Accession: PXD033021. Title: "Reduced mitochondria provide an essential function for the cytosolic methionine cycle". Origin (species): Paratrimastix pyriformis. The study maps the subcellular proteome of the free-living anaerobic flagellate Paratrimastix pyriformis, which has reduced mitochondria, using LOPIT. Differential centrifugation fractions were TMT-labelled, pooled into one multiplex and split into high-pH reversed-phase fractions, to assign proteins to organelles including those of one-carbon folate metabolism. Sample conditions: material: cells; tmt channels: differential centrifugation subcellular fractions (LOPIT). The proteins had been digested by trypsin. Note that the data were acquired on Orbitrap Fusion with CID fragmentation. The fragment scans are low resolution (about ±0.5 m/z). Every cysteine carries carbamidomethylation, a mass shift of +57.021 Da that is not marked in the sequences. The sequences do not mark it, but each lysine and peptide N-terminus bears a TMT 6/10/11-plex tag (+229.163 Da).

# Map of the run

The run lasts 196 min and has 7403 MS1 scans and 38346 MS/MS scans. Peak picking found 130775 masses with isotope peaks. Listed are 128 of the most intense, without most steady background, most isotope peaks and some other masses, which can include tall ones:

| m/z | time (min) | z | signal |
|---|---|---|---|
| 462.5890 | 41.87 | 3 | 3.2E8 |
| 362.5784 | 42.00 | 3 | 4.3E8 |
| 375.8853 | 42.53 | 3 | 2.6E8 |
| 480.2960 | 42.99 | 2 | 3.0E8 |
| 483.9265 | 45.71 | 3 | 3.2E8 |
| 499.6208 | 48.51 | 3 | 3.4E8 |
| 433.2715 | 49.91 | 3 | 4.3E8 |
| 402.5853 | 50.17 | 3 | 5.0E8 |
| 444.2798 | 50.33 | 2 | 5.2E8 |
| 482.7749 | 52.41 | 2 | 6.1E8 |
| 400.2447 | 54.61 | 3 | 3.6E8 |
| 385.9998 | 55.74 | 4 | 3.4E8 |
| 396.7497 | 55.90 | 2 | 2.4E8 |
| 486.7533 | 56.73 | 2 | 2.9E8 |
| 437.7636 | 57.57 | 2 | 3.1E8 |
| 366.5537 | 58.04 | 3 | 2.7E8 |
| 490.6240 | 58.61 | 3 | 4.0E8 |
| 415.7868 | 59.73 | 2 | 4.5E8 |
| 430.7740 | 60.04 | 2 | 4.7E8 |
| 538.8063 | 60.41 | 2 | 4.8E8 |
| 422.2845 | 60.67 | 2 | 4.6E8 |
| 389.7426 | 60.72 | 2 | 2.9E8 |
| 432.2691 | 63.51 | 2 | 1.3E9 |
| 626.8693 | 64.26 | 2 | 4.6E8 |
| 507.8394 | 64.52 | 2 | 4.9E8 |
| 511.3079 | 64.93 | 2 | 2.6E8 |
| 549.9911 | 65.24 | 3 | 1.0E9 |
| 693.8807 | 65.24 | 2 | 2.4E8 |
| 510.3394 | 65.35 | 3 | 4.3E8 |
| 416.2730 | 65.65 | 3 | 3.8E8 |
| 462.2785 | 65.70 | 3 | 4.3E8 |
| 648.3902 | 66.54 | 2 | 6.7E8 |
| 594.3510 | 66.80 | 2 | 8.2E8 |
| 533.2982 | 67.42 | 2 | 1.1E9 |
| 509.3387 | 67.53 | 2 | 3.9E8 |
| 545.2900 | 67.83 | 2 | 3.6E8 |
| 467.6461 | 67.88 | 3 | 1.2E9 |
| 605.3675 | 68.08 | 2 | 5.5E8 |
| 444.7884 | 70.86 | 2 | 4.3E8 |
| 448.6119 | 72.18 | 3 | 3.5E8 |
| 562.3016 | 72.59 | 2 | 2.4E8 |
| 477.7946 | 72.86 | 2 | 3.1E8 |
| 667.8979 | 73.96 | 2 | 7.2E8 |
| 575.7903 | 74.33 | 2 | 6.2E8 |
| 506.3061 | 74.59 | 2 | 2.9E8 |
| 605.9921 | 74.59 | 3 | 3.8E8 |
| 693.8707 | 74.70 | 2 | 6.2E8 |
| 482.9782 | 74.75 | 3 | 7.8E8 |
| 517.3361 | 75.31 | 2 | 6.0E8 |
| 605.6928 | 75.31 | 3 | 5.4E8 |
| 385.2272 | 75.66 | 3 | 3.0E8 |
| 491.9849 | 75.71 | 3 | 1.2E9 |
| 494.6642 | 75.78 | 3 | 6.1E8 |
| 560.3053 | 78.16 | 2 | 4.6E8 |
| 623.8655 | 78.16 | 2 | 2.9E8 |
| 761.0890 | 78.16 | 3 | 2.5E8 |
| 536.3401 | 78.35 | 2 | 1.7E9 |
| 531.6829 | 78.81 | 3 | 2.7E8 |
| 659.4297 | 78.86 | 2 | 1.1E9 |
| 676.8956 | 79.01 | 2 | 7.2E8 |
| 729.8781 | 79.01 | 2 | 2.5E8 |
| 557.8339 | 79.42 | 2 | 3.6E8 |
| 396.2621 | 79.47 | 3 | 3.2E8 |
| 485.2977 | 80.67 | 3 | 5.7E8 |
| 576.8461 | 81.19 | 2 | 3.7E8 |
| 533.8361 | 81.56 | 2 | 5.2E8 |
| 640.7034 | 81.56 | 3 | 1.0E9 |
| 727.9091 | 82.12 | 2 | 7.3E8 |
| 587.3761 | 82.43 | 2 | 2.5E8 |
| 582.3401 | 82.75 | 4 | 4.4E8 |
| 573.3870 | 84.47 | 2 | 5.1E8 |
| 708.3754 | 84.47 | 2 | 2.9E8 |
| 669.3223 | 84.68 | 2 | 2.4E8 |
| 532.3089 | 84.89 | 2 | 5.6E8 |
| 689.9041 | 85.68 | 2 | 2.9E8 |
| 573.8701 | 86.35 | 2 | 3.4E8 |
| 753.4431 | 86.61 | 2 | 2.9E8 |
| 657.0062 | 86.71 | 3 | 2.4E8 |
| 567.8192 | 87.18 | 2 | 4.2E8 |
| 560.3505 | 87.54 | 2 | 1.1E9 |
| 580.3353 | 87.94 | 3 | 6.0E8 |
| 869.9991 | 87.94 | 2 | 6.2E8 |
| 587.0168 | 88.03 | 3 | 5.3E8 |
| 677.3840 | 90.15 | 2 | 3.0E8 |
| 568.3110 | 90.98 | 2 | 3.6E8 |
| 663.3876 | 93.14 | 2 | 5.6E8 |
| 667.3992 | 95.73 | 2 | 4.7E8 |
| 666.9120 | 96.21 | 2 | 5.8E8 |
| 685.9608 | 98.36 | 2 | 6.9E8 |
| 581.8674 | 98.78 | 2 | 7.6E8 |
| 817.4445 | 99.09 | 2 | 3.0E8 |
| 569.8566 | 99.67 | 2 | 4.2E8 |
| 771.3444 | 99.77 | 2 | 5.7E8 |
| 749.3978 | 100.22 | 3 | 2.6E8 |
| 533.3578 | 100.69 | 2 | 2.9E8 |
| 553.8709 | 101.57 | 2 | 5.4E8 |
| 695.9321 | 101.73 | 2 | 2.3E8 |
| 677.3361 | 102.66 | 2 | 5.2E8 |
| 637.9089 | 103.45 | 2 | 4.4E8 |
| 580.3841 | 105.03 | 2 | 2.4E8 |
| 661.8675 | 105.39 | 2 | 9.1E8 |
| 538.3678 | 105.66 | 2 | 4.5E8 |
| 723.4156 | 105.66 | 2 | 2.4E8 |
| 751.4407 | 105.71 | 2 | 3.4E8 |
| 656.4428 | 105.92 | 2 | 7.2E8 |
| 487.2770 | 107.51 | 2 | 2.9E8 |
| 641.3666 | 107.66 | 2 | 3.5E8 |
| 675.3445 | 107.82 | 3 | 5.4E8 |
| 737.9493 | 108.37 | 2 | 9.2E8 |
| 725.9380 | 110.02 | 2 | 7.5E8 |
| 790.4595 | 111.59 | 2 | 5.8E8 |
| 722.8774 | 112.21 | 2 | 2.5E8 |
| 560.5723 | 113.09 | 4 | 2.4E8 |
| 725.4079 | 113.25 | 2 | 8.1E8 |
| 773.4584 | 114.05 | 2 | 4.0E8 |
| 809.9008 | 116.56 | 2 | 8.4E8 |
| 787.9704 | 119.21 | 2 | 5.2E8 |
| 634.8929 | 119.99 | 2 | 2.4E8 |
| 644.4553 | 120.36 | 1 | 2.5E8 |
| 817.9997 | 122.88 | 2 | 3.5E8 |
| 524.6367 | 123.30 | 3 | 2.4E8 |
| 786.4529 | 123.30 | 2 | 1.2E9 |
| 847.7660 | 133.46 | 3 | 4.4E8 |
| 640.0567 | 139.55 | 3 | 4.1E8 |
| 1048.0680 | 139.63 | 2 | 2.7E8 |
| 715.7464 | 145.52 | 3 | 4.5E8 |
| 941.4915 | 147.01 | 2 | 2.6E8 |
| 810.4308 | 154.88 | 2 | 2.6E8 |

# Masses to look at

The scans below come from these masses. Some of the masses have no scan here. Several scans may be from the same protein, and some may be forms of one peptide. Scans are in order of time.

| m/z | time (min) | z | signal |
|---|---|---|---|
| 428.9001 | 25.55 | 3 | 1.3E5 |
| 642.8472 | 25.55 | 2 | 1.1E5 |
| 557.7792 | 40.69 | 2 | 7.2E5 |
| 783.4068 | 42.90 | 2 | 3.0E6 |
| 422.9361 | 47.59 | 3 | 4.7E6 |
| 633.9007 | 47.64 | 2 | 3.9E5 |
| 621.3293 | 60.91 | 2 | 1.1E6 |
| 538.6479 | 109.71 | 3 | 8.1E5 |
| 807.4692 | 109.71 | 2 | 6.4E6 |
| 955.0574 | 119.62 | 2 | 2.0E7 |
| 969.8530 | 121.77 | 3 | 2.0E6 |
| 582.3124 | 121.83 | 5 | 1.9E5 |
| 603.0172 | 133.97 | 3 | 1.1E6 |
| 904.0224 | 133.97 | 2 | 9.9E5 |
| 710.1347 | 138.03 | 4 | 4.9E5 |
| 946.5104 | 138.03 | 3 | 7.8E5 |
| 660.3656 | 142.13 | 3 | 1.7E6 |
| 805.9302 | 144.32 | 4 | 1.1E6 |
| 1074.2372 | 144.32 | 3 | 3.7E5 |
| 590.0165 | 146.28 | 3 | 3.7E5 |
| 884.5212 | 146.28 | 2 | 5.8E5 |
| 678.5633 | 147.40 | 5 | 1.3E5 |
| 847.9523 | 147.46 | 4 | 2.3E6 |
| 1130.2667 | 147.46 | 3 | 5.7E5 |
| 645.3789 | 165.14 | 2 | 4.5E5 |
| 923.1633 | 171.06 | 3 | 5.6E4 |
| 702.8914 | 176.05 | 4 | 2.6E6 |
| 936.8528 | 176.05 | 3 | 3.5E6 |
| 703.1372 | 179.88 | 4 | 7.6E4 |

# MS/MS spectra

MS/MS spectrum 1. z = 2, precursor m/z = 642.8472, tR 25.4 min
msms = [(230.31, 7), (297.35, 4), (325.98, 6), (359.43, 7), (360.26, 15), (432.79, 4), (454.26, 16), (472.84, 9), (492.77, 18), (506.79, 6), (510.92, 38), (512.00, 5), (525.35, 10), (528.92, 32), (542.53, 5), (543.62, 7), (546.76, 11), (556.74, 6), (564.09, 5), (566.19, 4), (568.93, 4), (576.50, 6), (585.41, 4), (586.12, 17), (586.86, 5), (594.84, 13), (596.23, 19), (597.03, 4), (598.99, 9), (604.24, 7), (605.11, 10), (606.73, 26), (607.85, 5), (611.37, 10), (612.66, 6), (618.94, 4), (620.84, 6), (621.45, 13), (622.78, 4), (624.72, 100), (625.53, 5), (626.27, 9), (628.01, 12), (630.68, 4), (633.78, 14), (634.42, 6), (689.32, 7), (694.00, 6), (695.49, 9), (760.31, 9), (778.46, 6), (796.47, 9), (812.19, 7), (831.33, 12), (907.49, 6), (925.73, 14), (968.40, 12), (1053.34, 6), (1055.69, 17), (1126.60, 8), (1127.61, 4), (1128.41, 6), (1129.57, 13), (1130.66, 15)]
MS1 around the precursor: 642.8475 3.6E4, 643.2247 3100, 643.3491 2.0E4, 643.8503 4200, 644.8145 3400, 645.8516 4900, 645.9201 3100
Candidate peptides: {"SHAAVTEQGR": "almost certain"}
Peak identities:
mz,ion
596.23,b4
454.26,b2
360.26,y3
633.78,prec-18(2+)
925.73,b7
831.33,y8
968.40,y9
525.35,b3
760.31,y7
695.49,b5
796.47,b6
689.32,y6
778.46,b6-18
907.49,b7-18
597.03,b4+i

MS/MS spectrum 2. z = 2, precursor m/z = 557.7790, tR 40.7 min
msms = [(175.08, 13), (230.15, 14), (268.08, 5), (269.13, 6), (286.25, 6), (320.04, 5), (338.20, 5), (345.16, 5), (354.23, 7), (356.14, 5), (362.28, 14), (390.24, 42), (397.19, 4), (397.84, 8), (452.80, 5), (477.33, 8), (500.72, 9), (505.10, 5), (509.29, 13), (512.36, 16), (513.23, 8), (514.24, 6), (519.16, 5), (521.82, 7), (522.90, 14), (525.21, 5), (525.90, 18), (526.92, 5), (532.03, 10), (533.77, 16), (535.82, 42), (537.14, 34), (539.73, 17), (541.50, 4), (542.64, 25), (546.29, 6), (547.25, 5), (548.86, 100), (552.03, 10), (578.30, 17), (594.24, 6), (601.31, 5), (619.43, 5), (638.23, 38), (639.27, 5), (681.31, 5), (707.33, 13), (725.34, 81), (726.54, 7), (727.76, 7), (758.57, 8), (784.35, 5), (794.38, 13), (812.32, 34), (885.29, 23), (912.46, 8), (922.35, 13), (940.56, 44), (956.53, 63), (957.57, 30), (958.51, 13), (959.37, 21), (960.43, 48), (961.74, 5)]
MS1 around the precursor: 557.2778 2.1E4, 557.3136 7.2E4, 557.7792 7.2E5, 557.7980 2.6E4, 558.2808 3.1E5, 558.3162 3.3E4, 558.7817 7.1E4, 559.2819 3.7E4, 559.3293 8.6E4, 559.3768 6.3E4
Candidate peptides: {"CFTSSQR": "more likely than not"}
Peak identities:
mz,ion
548.86,prec-18(2+)
725.34,y6
940.56,b6
390.24,y3
638.23,b3
537.14,b2
812.32,b5
578.30,y5
362.28,a1
230.15,y4-18(2+)
922.35,b6-18
175.08,y1
509.29,a2
707.33,b4-18 or y6-18
794.38,b5-18
477.33,y4
912.46,a6
784.35,a5
519.16,b2-18
639.27,b3+i

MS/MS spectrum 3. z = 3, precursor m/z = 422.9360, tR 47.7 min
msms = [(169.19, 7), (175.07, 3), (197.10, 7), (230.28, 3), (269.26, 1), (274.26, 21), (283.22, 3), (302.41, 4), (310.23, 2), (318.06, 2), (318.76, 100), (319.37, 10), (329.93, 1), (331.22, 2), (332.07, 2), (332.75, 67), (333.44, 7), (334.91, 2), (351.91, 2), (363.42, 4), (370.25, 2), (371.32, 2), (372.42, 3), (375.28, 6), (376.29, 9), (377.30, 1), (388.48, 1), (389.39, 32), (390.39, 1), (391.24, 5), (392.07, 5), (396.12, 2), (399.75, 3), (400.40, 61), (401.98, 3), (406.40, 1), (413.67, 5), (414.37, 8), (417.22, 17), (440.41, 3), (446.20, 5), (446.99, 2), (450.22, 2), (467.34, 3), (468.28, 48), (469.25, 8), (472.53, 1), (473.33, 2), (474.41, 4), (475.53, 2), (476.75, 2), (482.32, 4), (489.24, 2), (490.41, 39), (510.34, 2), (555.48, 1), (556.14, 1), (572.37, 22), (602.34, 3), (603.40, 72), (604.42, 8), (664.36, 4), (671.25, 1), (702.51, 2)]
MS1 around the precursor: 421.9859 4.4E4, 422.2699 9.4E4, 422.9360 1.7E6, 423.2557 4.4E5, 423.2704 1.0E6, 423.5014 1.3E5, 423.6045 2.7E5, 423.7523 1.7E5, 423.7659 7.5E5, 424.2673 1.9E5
Candidate peptides: {"THPVINK": "almost certain"}
Peak identities:
mz,ion
603.40,y3
332.75,b4(2+)
400.40,y5(2+)
468.28,b2
490.41,y2
389.39,b5(2+)
274.26,b3-18(2+)
417.22,prec-18(3+)
376.29,y1
604.42,y3+i
469.25,b2+i
664.36,b4
473.33,y2-17
450.22,b2-18
331.22,b1
702.51,y4
377.30,y1+i

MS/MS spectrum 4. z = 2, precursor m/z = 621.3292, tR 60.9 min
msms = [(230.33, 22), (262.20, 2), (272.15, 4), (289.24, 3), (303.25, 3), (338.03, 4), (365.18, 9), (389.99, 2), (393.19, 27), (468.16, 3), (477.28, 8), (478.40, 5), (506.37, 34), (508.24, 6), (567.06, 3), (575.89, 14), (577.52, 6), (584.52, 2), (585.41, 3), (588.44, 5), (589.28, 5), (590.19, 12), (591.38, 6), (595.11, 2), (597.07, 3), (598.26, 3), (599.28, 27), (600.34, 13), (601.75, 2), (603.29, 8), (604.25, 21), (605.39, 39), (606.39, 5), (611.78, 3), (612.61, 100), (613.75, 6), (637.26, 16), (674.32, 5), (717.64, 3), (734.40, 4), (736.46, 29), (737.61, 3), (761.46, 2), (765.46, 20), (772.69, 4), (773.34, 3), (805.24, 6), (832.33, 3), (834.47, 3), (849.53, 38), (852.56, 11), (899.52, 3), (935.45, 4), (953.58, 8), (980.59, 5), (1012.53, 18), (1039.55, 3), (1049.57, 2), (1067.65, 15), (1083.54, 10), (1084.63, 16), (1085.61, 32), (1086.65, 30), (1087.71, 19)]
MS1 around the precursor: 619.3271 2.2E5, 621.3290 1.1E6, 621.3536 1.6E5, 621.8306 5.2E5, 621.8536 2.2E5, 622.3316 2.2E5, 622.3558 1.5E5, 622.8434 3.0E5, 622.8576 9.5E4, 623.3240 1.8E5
Candidate peptides: {"YLVCSTNR": "almost certain"}
Peak identities:
mz,ion
612.61,prec-18(2+)
605.39,b3
849.53,y7
506.37,b2
736.46,y6
393.19,b1
230.33,y4-18(2+)
765.46,b4
637.26,y5
1067.65,b7
852.56,b5
365.18,a1
953.58,b6
477.28,y4
577.52,a3
606.39,b3+i
935.45,b6-18
272.15,y2-17
289.24,y2
737.61,y6+i
834.47,b5-18
1049.57,b7-18

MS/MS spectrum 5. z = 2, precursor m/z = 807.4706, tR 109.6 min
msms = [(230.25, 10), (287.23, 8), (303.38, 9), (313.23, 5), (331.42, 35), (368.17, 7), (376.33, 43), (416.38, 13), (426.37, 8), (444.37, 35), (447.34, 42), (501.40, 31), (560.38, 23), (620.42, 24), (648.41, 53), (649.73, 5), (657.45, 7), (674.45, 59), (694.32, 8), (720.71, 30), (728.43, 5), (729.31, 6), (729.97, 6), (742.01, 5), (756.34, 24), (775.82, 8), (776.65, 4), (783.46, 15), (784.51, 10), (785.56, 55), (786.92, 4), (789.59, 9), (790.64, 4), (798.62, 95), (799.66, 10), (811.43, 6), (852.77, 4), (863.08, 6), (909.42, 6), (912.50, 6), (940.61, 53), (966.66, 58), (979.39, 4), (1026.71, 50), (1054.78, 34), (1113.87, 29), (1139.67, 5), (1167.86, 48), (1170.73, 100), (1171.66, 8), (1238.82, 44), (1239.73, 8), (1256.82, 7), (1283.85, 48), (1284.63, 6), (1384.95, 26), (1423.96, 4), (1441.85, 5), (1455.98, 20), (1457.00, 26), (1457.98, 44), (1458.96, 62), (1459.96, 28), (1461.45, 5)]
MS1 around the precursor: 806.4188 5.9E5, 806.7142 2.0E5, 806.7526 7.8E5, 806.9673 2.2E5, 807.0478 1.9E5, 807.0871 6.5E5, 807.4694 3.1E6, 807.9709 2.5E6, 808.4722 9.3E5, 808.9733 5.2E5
Candidate peptides: {"TIGFYENLAK": "almost certain"}
Peak identities:
mz,ion
1170.73,y8
798.62,prec-18(2+)
674.45,y4
966.66,y6
940.61,b6
648.41,b4
1167.86,b8
1283.85,y9
1238.82,b9
376.33,y1
447.34,y2
331.42,b1
444.37,b2
1054.78,b7
501.40,b3
1113.87,y7
620.42,a4
560.38,y3
416.38,a2
303.38,a1
426.37,b2-18
1239.73,b9+i
1171.66,y8+i
657.45,y4-17
811.43,b5
1139.67,a8

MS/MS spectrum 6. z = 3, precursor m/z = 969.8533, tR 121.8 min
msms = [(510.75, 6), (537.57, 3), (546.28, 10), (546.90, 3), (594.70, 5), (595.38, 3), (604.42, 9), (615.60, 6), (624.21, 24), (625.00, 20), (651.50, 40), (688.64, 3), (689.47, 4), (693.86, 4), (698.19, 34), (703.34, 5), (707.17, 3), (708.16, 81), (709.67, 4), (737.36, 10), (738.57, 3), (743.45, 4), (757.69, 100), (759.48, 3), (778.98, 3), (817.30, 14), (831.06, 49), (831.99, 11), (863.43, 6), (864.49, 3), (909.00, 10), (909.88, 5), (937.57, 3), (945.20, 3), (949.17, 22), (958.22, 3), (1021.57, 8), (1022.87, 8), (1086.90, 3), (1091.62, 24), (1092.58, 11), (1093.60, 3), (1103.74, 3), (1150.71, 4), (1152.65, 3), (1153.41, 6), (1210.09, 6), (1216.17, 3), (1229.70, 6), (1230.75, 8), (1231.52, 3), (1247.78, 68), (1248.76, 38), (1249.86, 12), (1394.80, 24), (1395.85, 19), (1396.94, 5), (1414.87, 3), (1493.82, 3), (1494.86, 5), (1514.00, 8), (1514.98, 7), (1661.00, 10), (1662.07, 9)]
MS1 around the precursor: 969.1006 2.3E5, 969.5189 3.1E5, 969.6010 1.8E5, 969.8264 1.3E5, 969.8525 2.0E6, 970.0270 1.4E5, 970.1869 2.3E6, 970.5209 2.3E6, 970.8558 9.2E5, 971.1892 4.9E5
Candidate peptides: {"AHLADPDAAPLLVFPEGTCVNNK": "almost certain"}
Peak identities:
mz,ion
757.69,b13(2+)
708.16,b12(2+)
1247.78,y9
831.06,b14(2+)
651.50,b11(2+)
1248.76,y9+i
698.19,y10(2+)
1091.62,b9
1394.80,y10
1395.85,y10+i
1092.58,b9+i
1661.00,b14
546.28,b9(2+)
909.00,y14(2+)
737.36,b5
1662.07,b14+i
604.42,y3
1021.57,y7
1514.00,b13
1514.98,b13+i
863.43,y5
1229.70,y9-18
703.34,y4
1150.71,y8
1493.82,y11
1414.87,b12
864.49,y5+i
1152.65,b20(2+)

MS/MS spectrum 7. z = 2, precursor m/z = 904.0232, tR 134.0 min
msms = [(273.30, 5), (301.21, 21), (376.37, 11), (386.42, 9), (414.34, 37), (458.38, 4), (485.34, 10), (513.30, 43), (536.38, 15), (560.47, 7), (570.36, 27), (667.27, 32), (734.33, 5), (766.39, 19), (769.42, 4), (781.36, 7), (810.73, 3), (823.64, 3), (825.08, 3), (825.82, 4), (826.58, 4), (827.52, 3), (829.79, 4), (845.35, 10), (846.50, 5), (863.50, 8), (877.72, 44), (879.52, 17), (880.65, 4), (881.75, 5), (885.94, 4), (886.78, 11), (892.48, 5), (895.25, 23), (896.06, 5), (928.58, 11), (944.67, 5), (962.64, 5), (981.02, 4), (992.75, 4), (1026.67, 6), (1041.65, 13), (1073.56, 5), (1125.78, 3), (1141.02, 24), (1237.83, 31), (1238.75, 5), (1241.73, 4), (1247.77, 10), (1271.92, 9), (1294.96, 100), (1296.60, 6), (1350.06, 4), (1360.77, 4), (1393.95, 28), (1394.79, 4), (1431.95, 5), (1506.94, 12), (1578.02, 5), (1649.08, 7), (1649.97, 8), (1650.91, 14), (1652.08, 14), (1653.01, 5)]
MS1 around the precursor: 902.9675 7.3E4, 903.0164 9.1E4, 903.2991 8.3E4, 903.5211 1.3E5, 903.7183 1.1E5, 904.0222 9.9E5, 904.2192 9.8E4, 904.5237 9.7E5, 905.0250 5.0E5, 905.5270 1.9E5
Candidate peptides: {"ALVGPNFLVMCK": "almost certain"}
Peak identities:
mz,ion
1294.96,y9
513.30,b3
414.34,b2
667.27,y3
1237.83,y8
1393.95,y10
570.36,b4
895.25,prec-18(2+)
301.21,b1
766.39,y4
879.52,y5
536.38,y2
1041.65,b8
1506.94,y11
376.37,y1
928.58,b7
485.34,a3
1271.92,b10
386.42,a2
781.36,b6
1026.67,y6
1431.95,b11
273.30,a1
1238.75,y8+i
880.65,y5+i
1394.79,y10+i

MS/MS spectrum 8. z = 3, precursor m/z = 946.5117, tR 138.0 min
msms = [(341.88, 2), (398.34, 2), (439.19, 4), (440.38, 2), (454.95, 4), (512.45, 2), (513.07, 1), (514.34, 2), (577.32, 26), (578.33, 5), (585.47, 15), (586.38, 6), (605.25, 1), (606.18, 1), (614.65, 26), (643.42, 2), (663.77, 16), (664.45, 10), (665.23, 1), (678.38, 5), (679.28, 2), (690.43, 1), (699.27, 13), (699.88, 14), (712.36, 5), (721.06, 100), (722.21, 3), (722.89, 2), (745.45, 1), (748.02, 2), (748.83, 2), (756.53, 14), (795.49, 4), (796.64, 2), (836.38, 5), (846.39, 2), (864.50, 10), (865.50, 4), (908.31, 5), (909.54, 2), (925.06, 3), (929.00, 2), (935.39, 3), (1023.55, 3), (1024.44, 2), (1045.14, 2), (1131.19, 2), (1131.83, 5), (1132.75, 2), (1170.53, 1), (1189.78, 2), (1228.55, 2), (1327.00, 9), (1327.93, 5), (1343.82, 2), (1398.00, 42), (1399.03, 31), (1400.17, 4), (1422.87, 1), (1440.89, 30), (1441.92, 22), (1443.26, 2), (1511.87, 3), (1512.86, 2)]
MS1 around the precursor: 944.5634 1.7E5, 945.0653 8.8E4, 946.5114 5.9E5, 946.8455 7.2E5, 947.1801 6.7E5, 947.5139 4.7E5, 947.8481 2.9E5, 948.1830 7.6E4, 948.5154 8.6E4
Candidate peptides: {"AAAAAPLIDFGVAPPGGPAQSATPGTFR": "almost certain"}
Peak identities:
mz,ion
721.06,y15(2+)
1398.00,b13
1399.03,b13+i
1440.89,y15
614.65,b11(2+)
577.32,y5
1441.92,y15+i
585.47,b5
699.88,b13(2+)
756.53,y16(2+)
664.45,b6-18
1327.00,b12
586.38,b5+i
1327.93,b12+i
678.38,y6
578.33,y5+i
836.38,y8
795.49,b7
1023.55,b9
1511.87,y16
1512.86,y16+i
1343.82,y14
796.64,b7+i
679.28,y6+i
1024.44,b9+i

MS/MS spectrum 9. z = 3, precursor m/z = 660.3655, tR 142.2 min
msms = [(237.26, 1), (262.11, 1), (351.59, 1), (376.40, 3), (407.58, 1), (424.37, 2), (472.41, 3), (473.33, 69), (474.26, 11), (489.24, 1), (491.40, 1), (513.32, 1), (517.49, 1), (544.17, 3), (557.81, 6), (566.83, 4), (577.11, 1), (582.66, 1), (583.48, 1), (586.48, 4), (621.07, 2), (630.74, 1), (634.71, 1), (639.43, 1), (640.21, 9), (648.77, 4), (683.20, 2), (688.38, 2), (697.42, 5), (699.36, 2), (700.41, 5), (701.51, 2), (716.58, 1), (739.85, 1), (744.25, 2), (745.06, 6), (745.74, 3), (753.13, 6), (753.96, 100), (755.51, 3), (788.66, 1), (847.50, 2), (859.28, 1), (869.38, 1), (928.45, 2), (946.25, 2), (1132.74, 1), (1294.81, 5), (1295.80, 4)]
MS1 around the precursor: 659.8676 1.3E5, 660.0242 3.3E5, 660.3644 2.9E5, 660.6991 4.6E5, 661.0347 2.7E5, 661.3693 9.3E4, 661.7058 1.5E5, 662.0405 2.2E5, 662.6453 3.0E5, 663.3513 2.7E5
Candidate peptides: no confident match

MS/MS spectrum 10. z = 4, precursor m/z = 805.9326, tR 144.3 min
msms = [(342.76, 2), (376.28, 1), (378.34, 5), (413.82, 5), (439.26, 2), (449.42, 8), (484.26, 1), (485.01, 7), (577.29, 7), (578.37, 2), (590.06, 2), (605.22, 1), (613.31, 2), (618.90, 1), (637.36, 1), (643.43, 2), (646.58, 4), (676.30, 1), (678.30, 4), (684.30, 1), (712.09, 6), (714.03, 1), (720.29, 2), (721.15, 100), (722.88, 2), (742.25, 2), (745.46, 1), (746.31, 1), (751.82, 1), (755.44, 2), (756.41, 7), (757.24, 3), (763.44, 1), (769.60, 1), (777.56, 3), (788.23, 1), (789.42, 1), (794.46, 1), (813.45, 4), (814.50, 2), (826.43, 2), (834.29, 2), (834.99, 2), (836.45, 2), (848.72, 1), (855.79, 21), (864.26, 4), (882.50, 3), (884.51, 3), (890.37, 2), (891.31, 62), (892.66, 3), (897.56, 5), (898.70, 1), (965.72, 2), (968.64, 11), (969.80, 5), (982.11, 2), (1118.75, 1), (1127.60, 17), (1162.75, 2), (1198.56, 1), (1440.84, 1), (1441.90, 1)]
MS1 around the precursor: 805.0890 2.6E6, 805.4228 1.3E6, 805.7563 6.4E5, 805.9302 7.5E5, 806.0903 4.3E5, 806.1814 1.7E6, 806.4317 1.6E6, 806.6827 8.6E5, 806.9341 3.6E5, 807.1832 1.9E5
Relative to scan 8, this peptide measures about 383.19 Da heavier. Recurring here: that scan's y5, y6, y8, y15(2+) and y16(2+). Shifted by that mass, divided by the ion's charge: that scan's b5 to 968.64 (b10 here), b13(2+) to 891.31 (b18(2+) here).
Candidate peptides: {"GPSAAAAAAAPLIDFGVAPPGGPAQSATPGTFR": "highly likely"}
Peak identities:
mz,ion
721.15,y15(2+)
891.31,b18(2+)
855.79,b17(2+)
968.64,b10
449.42,b9(2+)
577.29,y5
756.41,y16(2+)
897.56,b9
413.82,b8(2+)
969.80,b10+i
678.30,y6
826.43,b8
342.76,b6(2+)
836.45,y8
578.37,y5+i
755.44,b7
898.70,b9+i

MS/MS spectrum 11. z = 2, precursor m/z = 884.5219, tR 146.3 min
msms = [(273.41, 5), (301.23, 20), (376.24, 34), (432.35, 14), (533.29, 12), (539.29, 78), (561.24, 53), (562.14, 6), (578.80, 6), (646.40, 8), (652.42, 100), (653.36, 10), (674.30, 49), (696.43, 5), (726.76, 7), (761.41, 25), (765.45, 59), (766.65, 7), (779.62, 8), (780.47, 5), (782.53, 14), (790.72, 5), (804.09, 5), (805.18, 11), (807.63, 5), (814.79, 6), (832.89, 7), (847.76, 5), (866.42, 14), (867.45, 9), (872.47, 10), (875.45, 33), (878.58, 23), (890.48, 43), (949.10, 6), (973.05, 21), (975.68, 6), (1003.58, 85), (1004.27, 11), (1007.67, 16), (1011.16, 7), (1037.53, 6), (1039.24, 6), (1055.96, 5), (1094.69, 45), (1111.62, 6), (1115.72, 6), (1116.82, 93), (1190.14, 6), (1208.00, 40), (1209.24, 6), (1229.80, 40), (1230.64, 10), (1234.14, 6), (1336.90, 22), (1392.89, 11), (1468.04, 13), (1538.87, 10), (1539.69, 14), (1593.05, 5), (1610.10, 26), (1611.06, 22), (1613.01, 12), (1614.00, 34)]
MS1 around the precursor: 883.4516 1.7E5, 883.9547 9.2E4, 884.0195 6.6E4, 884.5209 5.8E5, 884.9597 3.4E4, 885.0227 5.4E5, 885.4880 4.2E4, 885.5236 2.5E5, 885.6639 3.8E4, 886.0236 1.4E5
Candidate peptides: {"AMELSELILYK": "almost certain"}
Peak identities:
mz,ion
652.42,y3
1116.82,b8
1003.58,b7
539.29,y2
765.45,y4
561.24,b3
674.30,b4
1094.69,y7
890.48,b6
1229.80,b9
1208.00,y8
376.24,y1
875.45,prec-18(2+)
761.41,b5
878.58,y5
1336.90,y9
301.23,b1
1007.67,y6
432.35,b2
1468.04,y10
533.29,a3
1392.89,b10
653.36,y3+i
1230.64,b9+i
872.47,b6-18
646.40,a4
562.14,b3+i
975.68,a7
273.41,a1

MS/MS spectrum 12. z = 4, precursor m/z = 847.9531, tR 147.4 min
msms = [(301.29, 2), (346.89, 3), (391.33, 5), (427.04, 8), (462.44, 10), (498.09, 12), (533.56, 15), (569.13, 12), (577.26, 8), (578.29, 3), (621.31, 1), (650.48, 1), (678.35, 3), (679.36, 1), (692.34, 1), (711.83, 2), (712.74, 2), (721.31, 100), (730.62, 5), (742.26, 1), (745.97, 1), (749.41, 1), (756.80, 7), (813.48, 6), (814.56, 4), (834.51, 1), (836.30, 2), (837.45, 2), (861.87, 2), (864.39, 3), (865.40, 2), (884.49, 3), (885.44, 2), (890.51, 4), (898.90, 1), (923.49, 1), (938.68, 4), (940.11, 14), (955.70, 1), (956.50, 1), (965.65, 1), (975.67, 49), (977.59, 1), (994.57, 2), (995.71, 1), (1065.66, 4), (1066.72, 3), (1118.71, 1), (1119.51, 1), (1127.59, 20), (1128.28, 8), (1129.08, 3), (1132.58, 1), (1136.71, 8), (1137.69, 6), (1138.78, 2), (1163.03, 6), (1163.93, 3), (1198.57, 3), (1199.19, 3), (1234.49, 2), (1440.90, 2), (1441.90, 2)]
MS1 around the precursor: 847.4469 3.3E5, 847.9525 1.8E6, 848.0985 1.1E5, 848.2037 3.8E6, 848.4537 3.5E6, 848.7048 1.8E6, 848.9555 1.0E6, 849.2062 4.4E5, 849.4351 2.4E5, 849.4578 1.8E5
Against scan 10, the neutral mass is about 168.08 Da heavier. Shared peaks include that scan's y5, y6 and y15(2+). Moved by the same mass, divided by the ion's charge: that scan's b6(2+) to 427.04 (b8(2+) here), b8(2+) to 498.09 (b10(2+) here), b9 to 1065.66 (b11 here), b9(2+) to 533.56 (b11(2+) here), b10 to 1136.71 (b12 here).
Candidate peptides: {"APGPSAAAAAAAPLIDFGVAPPGGPAQSATPGTFR": "highly likely"}
Peak identities:
mz,ion
721.31,y15(2+)
533.56,b11(2+)
569.13,b12(2+)
498.09,b10(2+)
462.44,b9(2+) or y4-18
427.04,b8(2+)
577.26,y5
1136.71,b12
1137.69,b12+i
1163.03,y24(2+)
1065.66,b11
1066.72,b11+i
578.29,y5+i
678.35,y6
1198.57,y25(2+)
301.29,b1
1441.90,b15-18
1440.90,y15
679.36,y6+i

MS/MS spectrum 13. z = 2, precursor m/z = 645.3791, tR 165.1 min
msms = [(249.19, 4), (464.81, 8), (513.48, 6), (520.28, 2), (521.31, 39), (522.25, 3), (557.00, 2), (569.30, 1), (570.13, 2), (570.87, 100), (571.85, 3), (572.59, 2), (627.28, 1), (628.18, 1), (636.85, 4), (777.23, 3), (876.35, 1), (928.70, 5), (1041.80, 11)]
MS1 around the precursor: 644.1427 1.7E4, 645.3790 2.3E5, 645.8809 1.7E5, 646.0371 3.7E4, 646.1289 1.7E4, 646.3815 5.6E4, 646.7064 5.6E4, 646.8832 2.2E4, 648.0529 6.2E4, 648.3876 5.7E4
Compared with scan 7, this peptide measures about 517.29 Da lighter. Shared peaks include that scan's b3, b7 and b8. Shifted by that mass: that scan's y4 to 249.19 (y2 here), y9 to 777.23 (y7 here).
Candidate peptides: {"ALVGPNFLVM": "highly likely"}
Peak identities:
mz,ion
1041.80,b8
513.48,b3
928.70,b7
249.19,y2
777.23,y7

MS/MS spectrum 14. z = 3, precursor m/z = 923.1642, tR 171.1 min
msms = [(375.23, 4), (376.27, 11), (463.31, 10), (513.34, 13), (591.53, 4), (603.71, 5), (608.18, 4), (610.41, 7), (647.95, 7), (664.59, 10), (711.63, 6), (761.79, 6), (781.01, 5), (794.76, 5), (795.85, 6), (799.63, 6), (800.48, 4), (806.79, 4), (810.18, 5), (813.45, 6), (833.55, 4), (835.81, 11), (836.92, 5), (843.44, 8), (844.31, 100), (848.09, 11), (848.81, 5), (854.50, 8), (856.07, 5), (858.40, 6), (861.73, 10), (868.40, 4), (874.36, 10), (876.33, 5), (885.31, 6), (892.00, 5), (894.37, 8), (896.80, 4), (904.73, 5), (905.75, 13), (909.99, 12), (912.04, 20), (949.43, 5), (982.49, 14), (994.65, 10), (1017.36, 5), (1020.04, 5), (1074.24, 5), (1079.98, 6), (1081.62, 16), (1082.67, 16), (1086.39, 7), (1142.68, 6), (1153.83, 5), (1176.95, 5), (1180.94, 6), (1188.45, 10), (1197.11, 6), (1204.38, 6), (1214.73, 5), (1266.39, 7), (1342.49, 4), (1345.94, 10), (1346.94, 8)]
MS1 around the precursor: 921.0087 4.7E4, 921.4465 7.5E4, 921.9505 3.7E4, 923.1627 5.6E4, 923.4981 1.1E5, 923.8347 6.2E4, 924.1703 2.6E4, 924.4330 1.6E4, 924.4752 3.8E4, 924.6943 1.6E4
Candidate peptides: {"AVLPFMQDTIQNVVQDEFSK": "almost certain"}
Peak identities:
mz,ion
844.31,b13(2+)
1081.62,y7
982.49,y6
513.34,b3
376.27,y1
664.59,b10-18(2+)
463.31,y2
854.50,y5
647.95,y9(2+)
1214.73,b9-18

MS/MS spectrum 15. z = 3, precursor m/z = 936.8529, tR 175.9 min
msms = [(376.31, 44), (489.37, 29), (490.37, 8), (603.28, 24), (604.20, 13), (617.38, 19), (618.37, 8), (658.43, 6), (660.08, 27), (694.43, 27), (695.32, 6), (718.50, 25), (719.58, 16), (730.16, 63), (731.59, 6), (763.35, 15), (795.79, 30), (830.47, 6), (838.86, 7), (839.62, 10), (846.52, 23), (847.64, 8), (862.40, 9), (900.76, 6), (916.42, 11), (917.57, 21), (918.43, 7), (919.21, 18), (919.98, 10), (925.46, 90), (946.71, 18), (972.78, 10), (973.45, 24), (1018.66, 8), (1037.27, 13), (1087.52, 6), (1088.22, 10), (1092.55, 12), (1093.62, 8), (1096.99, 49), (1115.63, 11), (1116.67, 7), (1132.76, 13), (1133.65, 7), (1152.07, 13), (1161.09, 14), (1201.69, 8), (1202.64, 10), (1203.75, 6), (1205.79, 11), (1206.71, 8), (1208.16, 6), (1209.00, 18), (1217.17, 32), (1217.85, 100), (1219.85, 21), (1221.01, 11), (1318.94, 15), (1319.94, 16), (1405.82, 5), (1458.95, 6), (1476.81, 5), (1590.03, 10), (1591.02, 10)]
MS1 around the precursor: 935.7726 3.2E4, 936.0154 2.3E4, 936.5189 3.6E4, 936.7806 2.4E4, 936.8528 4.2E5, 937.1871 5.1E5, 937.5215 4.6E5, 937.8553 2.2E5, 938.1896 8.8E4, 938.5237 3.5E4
Candidate peptides: {"AAVYEVDDLLSALSNTAQTQLK": "almost certain"}
Peak identities:
mz,ion
730.16,b12-18(2+)
1096.99,b19(2+)
376.31,y1
1217.17,b21(2+)
795.79,b13(2+)
489.37,y2
718.50,y4
603.28,b9(2+)
846.52,y5
917.57,y6
617.38,y3
946.71,b16(2+)
763.35,b5
1132.76,y8
1037.27,b18-18(2+)
1092.55,b8
1115.63,y8-17
916.42,y15(2+)
1202.64,y9-17
1088.22,y18(2+)
862.40,b6
847.64,y5+i
1018.66,y7
490.37,y2+i
1093.62,b8+i
1201.69,y9-18
618.37,y3+i
1116.67,y8-17+i
918.43,y6+i
1133.65,y8+i
838.86,b14(2+)
1087.52,b19-18(2+)
1208.16,b21-18(2+)
1203.75,y9-17+i
1405.82,b11
1476.81,b12

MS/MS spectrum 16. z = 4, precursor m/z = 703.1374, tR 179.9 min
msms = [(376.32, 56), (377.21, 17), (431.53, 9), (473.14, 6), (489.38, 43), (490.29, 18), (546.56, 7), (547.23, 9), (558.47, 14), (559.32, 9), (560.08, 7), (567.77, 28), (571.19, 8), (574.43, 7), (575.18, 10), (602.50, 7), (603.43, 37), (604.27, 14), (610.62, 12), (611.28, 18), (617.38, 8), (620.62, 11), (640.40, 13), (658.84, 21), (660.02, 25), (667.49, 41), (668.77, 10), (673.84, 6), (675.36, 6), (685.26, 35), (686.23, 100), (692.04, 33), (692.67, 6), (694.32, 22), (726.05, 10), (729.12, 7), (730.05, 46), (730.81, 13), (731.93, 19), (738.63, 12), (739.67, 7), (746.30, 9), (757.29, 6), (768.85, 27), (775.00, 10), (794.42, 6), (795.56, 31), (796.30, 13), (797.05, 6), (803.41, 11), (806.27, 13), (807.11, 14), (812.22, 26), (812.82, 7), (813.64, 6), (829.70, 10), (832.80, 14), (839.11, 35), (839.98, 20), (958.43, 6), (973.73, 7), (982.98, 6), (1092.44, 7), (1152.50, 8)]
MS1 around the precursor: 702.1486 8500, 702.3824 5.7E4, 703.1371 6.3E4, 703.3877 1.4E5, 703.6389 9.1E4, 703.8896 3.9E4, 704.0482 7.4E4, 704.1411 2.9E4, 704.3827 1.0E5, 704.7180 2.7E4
Candidate peptides: {"AAVYEVDDLLSALSN[+0.9840]TAQTQLK": "about even", "AAVYEVDDLLSALSNTAQ[+0.9840]TQLK": "less likely"}
The site of the modification is ambiguous.
Peak identities (first sequence):
mz,ion
376.32,y1
730.05,b12-18(2+)
489.38,y2
667.49,y10(2+)
603.43,b9(2+)
839.11,b14(2+)
795.56,b13(2+)
490.29,y2+i
377.21,y1+i
803.41,y13(2+)
617.38,y3
973.73,b17-18(2+)
1092.44,b8

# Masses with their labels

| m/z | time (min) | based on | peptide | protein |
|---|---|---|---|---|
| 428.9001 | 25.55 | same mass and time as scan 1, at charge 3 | SHAAVTEQGR | NADH:flavin oxidoreductase (A0ABQ8UEL7) |
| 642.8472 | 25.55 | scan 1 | SHAAVTEQGR | NADH:flavin oxidoreductase (A0ABQ8UEL7) |
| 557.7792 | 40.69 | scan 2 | CFTSSQR (uncertain) | Glycerol-3-phosphate acyltransferase 9 (A0ABQ8UEY5), if the peptide is right |
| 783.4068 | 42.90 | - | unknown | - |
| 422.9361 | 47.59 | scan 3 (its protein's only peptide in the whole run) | THPVINK | Coatomer subunit delta (CopD) (A0ABQ8UPI1) (rests on one peptide) |
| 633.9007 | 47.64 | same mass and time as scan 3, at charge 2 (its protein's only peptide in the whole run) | THPVINK | Coatomer subunit delta (CopD) (A0ABQ8UPI1) (rests on one peptide) |
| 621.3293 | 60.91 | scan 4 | YLVCSTNR | Uncharacterized protein (A0ABQ8UC66) |
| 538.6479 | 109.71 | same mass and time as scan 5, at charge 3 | TIGFYENLAK | NADH:flavin oxidoreductase (A0ABQ8UEL7) |
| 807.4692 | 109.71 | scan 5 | TIGFYENLAK | NADH:flavin oxidoreductase (A0ABQ8UEL7) |
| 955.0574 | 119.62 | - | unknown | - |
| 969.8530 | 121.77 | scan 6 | AHLADPDAAPLLVFPEGTCVNNK | Glycerol-3-phosphate acyltransferase 9 (A0ABQ8UEY5) |
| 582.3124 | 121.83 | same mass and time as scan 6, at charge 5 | AHLADPDAAPLLVFPEGTCVNNK | Glycerol-3-phosphate acyltransferase 9 (A0ABQ8UEY5) |
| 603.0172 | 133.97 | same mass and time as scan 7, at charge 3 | ALVGPNFLVMCK | NADH:flavin oxidoreductase (A0ABQ8UEL7) |
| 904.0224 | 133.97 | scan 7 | ALVGPNFLVMCK | NADH:flavin oxidoreductase (A0ABQ8UEL7) |
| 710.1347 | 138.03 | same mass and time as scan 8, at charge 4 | AAAAAPLIDFGVAPPGGPAQSATPGTFR | SPFH domain/Band 7 family protein (A0ABQ8UNB1) |
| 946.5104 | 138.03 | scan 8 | AAAAAPLIDFGVAPPGGPAQSATPGTFR | SPFH domain/Band 7 family protein (A0ABQ8UNB1) |
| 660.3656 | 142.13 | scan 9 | unknown | - |
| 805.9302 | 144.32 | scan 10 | GPSAAAAAAAPLIDFGVAPPGGPAQSATPGTFR | SPFH domain/Band 7 family protein (A0ABQ8UNB1) |
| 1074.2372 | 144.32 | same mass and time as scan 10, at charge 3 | GPSAAAAAAAPLIDFGVAPPGGPAQSATPGTFR | SPFH domain/Band 7 family protein (A0ABQ8UNB1) |
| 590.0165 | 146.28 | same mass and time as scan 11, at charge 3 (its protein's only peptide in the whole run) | AMELSELILYK | Soluble calcium-activated nucleotidase 1 (A0ABQ8UVA0) (rests on one peptide) |
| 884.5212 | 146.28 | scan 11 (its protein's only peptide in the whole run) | AMELSELILYK | Soluble calcium-activated nucleotidase 1 (A0ABQ8UVA0) (rests on one peptide) |
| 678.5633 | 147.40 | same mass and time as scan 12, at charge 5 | APGPSAAAAAAAPLIDFGVAPPGGPAQSATPGTFR | SPFH domain/Band 7 family protein (A0ABQ8UNB1) |
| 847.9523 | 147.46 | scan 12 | APGPSAAAAAAAPLIDFGVAPPGGPAQSATPGTFR | SPFH domain/Band 7 family protein (A0ABQ8UNB1) |
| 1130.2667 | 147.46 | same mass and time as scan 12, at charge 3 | APGPSAAAAAAAPLIDFGVAPPGGPAQSATPGTFR | SPFH domain/Band 7 family protein (A0ABQ8UNB1) |
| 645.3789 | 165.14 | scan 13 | ALVGPNFLVM | NADH:flavin oxidoreductase (A0ABQ8UEL7) |
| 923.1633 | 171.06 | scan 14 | AVLPFMQDTIQNVVQDEFSK | Glycerol-3-phosphate acyltransferase 9 (A0ABQ8UEY5) |
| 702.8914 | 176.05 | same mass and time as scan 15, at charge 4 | AAVYEVDDLLSALSNTAQTQLK | SPFH domain/Band 7 family protein (A0ABQ8UNB1) |
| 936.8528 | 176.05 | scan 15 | AAVYEVDDLLSALSNTAQTQLK | SPFH domain/Band 7 family protein (A0ABQ8UNB1) |
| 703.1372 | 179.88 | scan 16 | AAVYEVDDLLSALSN[+0.9840]TAQTQLK (only a guess) | SPFH domain/Band 7 family protein (A0ABQ8UNB1), if the peptide is right |

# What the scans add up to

- Scans 1, 5, 7 and 13: 4 peptides of NADH:flavin oxidoreductase (PAPYR_9173, A0ABQ8UEL7). These scans cover residues 148-157, 166-175 and 301-312 of its 539 residues.
- Scans 6 and 14: 2 peptides of Glycerol-3-phosphate acyltransferase 9 (PAPYR_8610, A0ABQ8UEY5). These scans cover residues 58-77 and 241-263 of its 591 residues. Scan 2 may belong here too.
- Scans 8, 10, 12 and 15: 4 peptides of SPFH domain/Band 7 family protein (PAPYR_3685, A0ABQ8UNB1). These scans cover residues 126-147 and 344-378 of its 381 residues. Scan 16 may belong here too.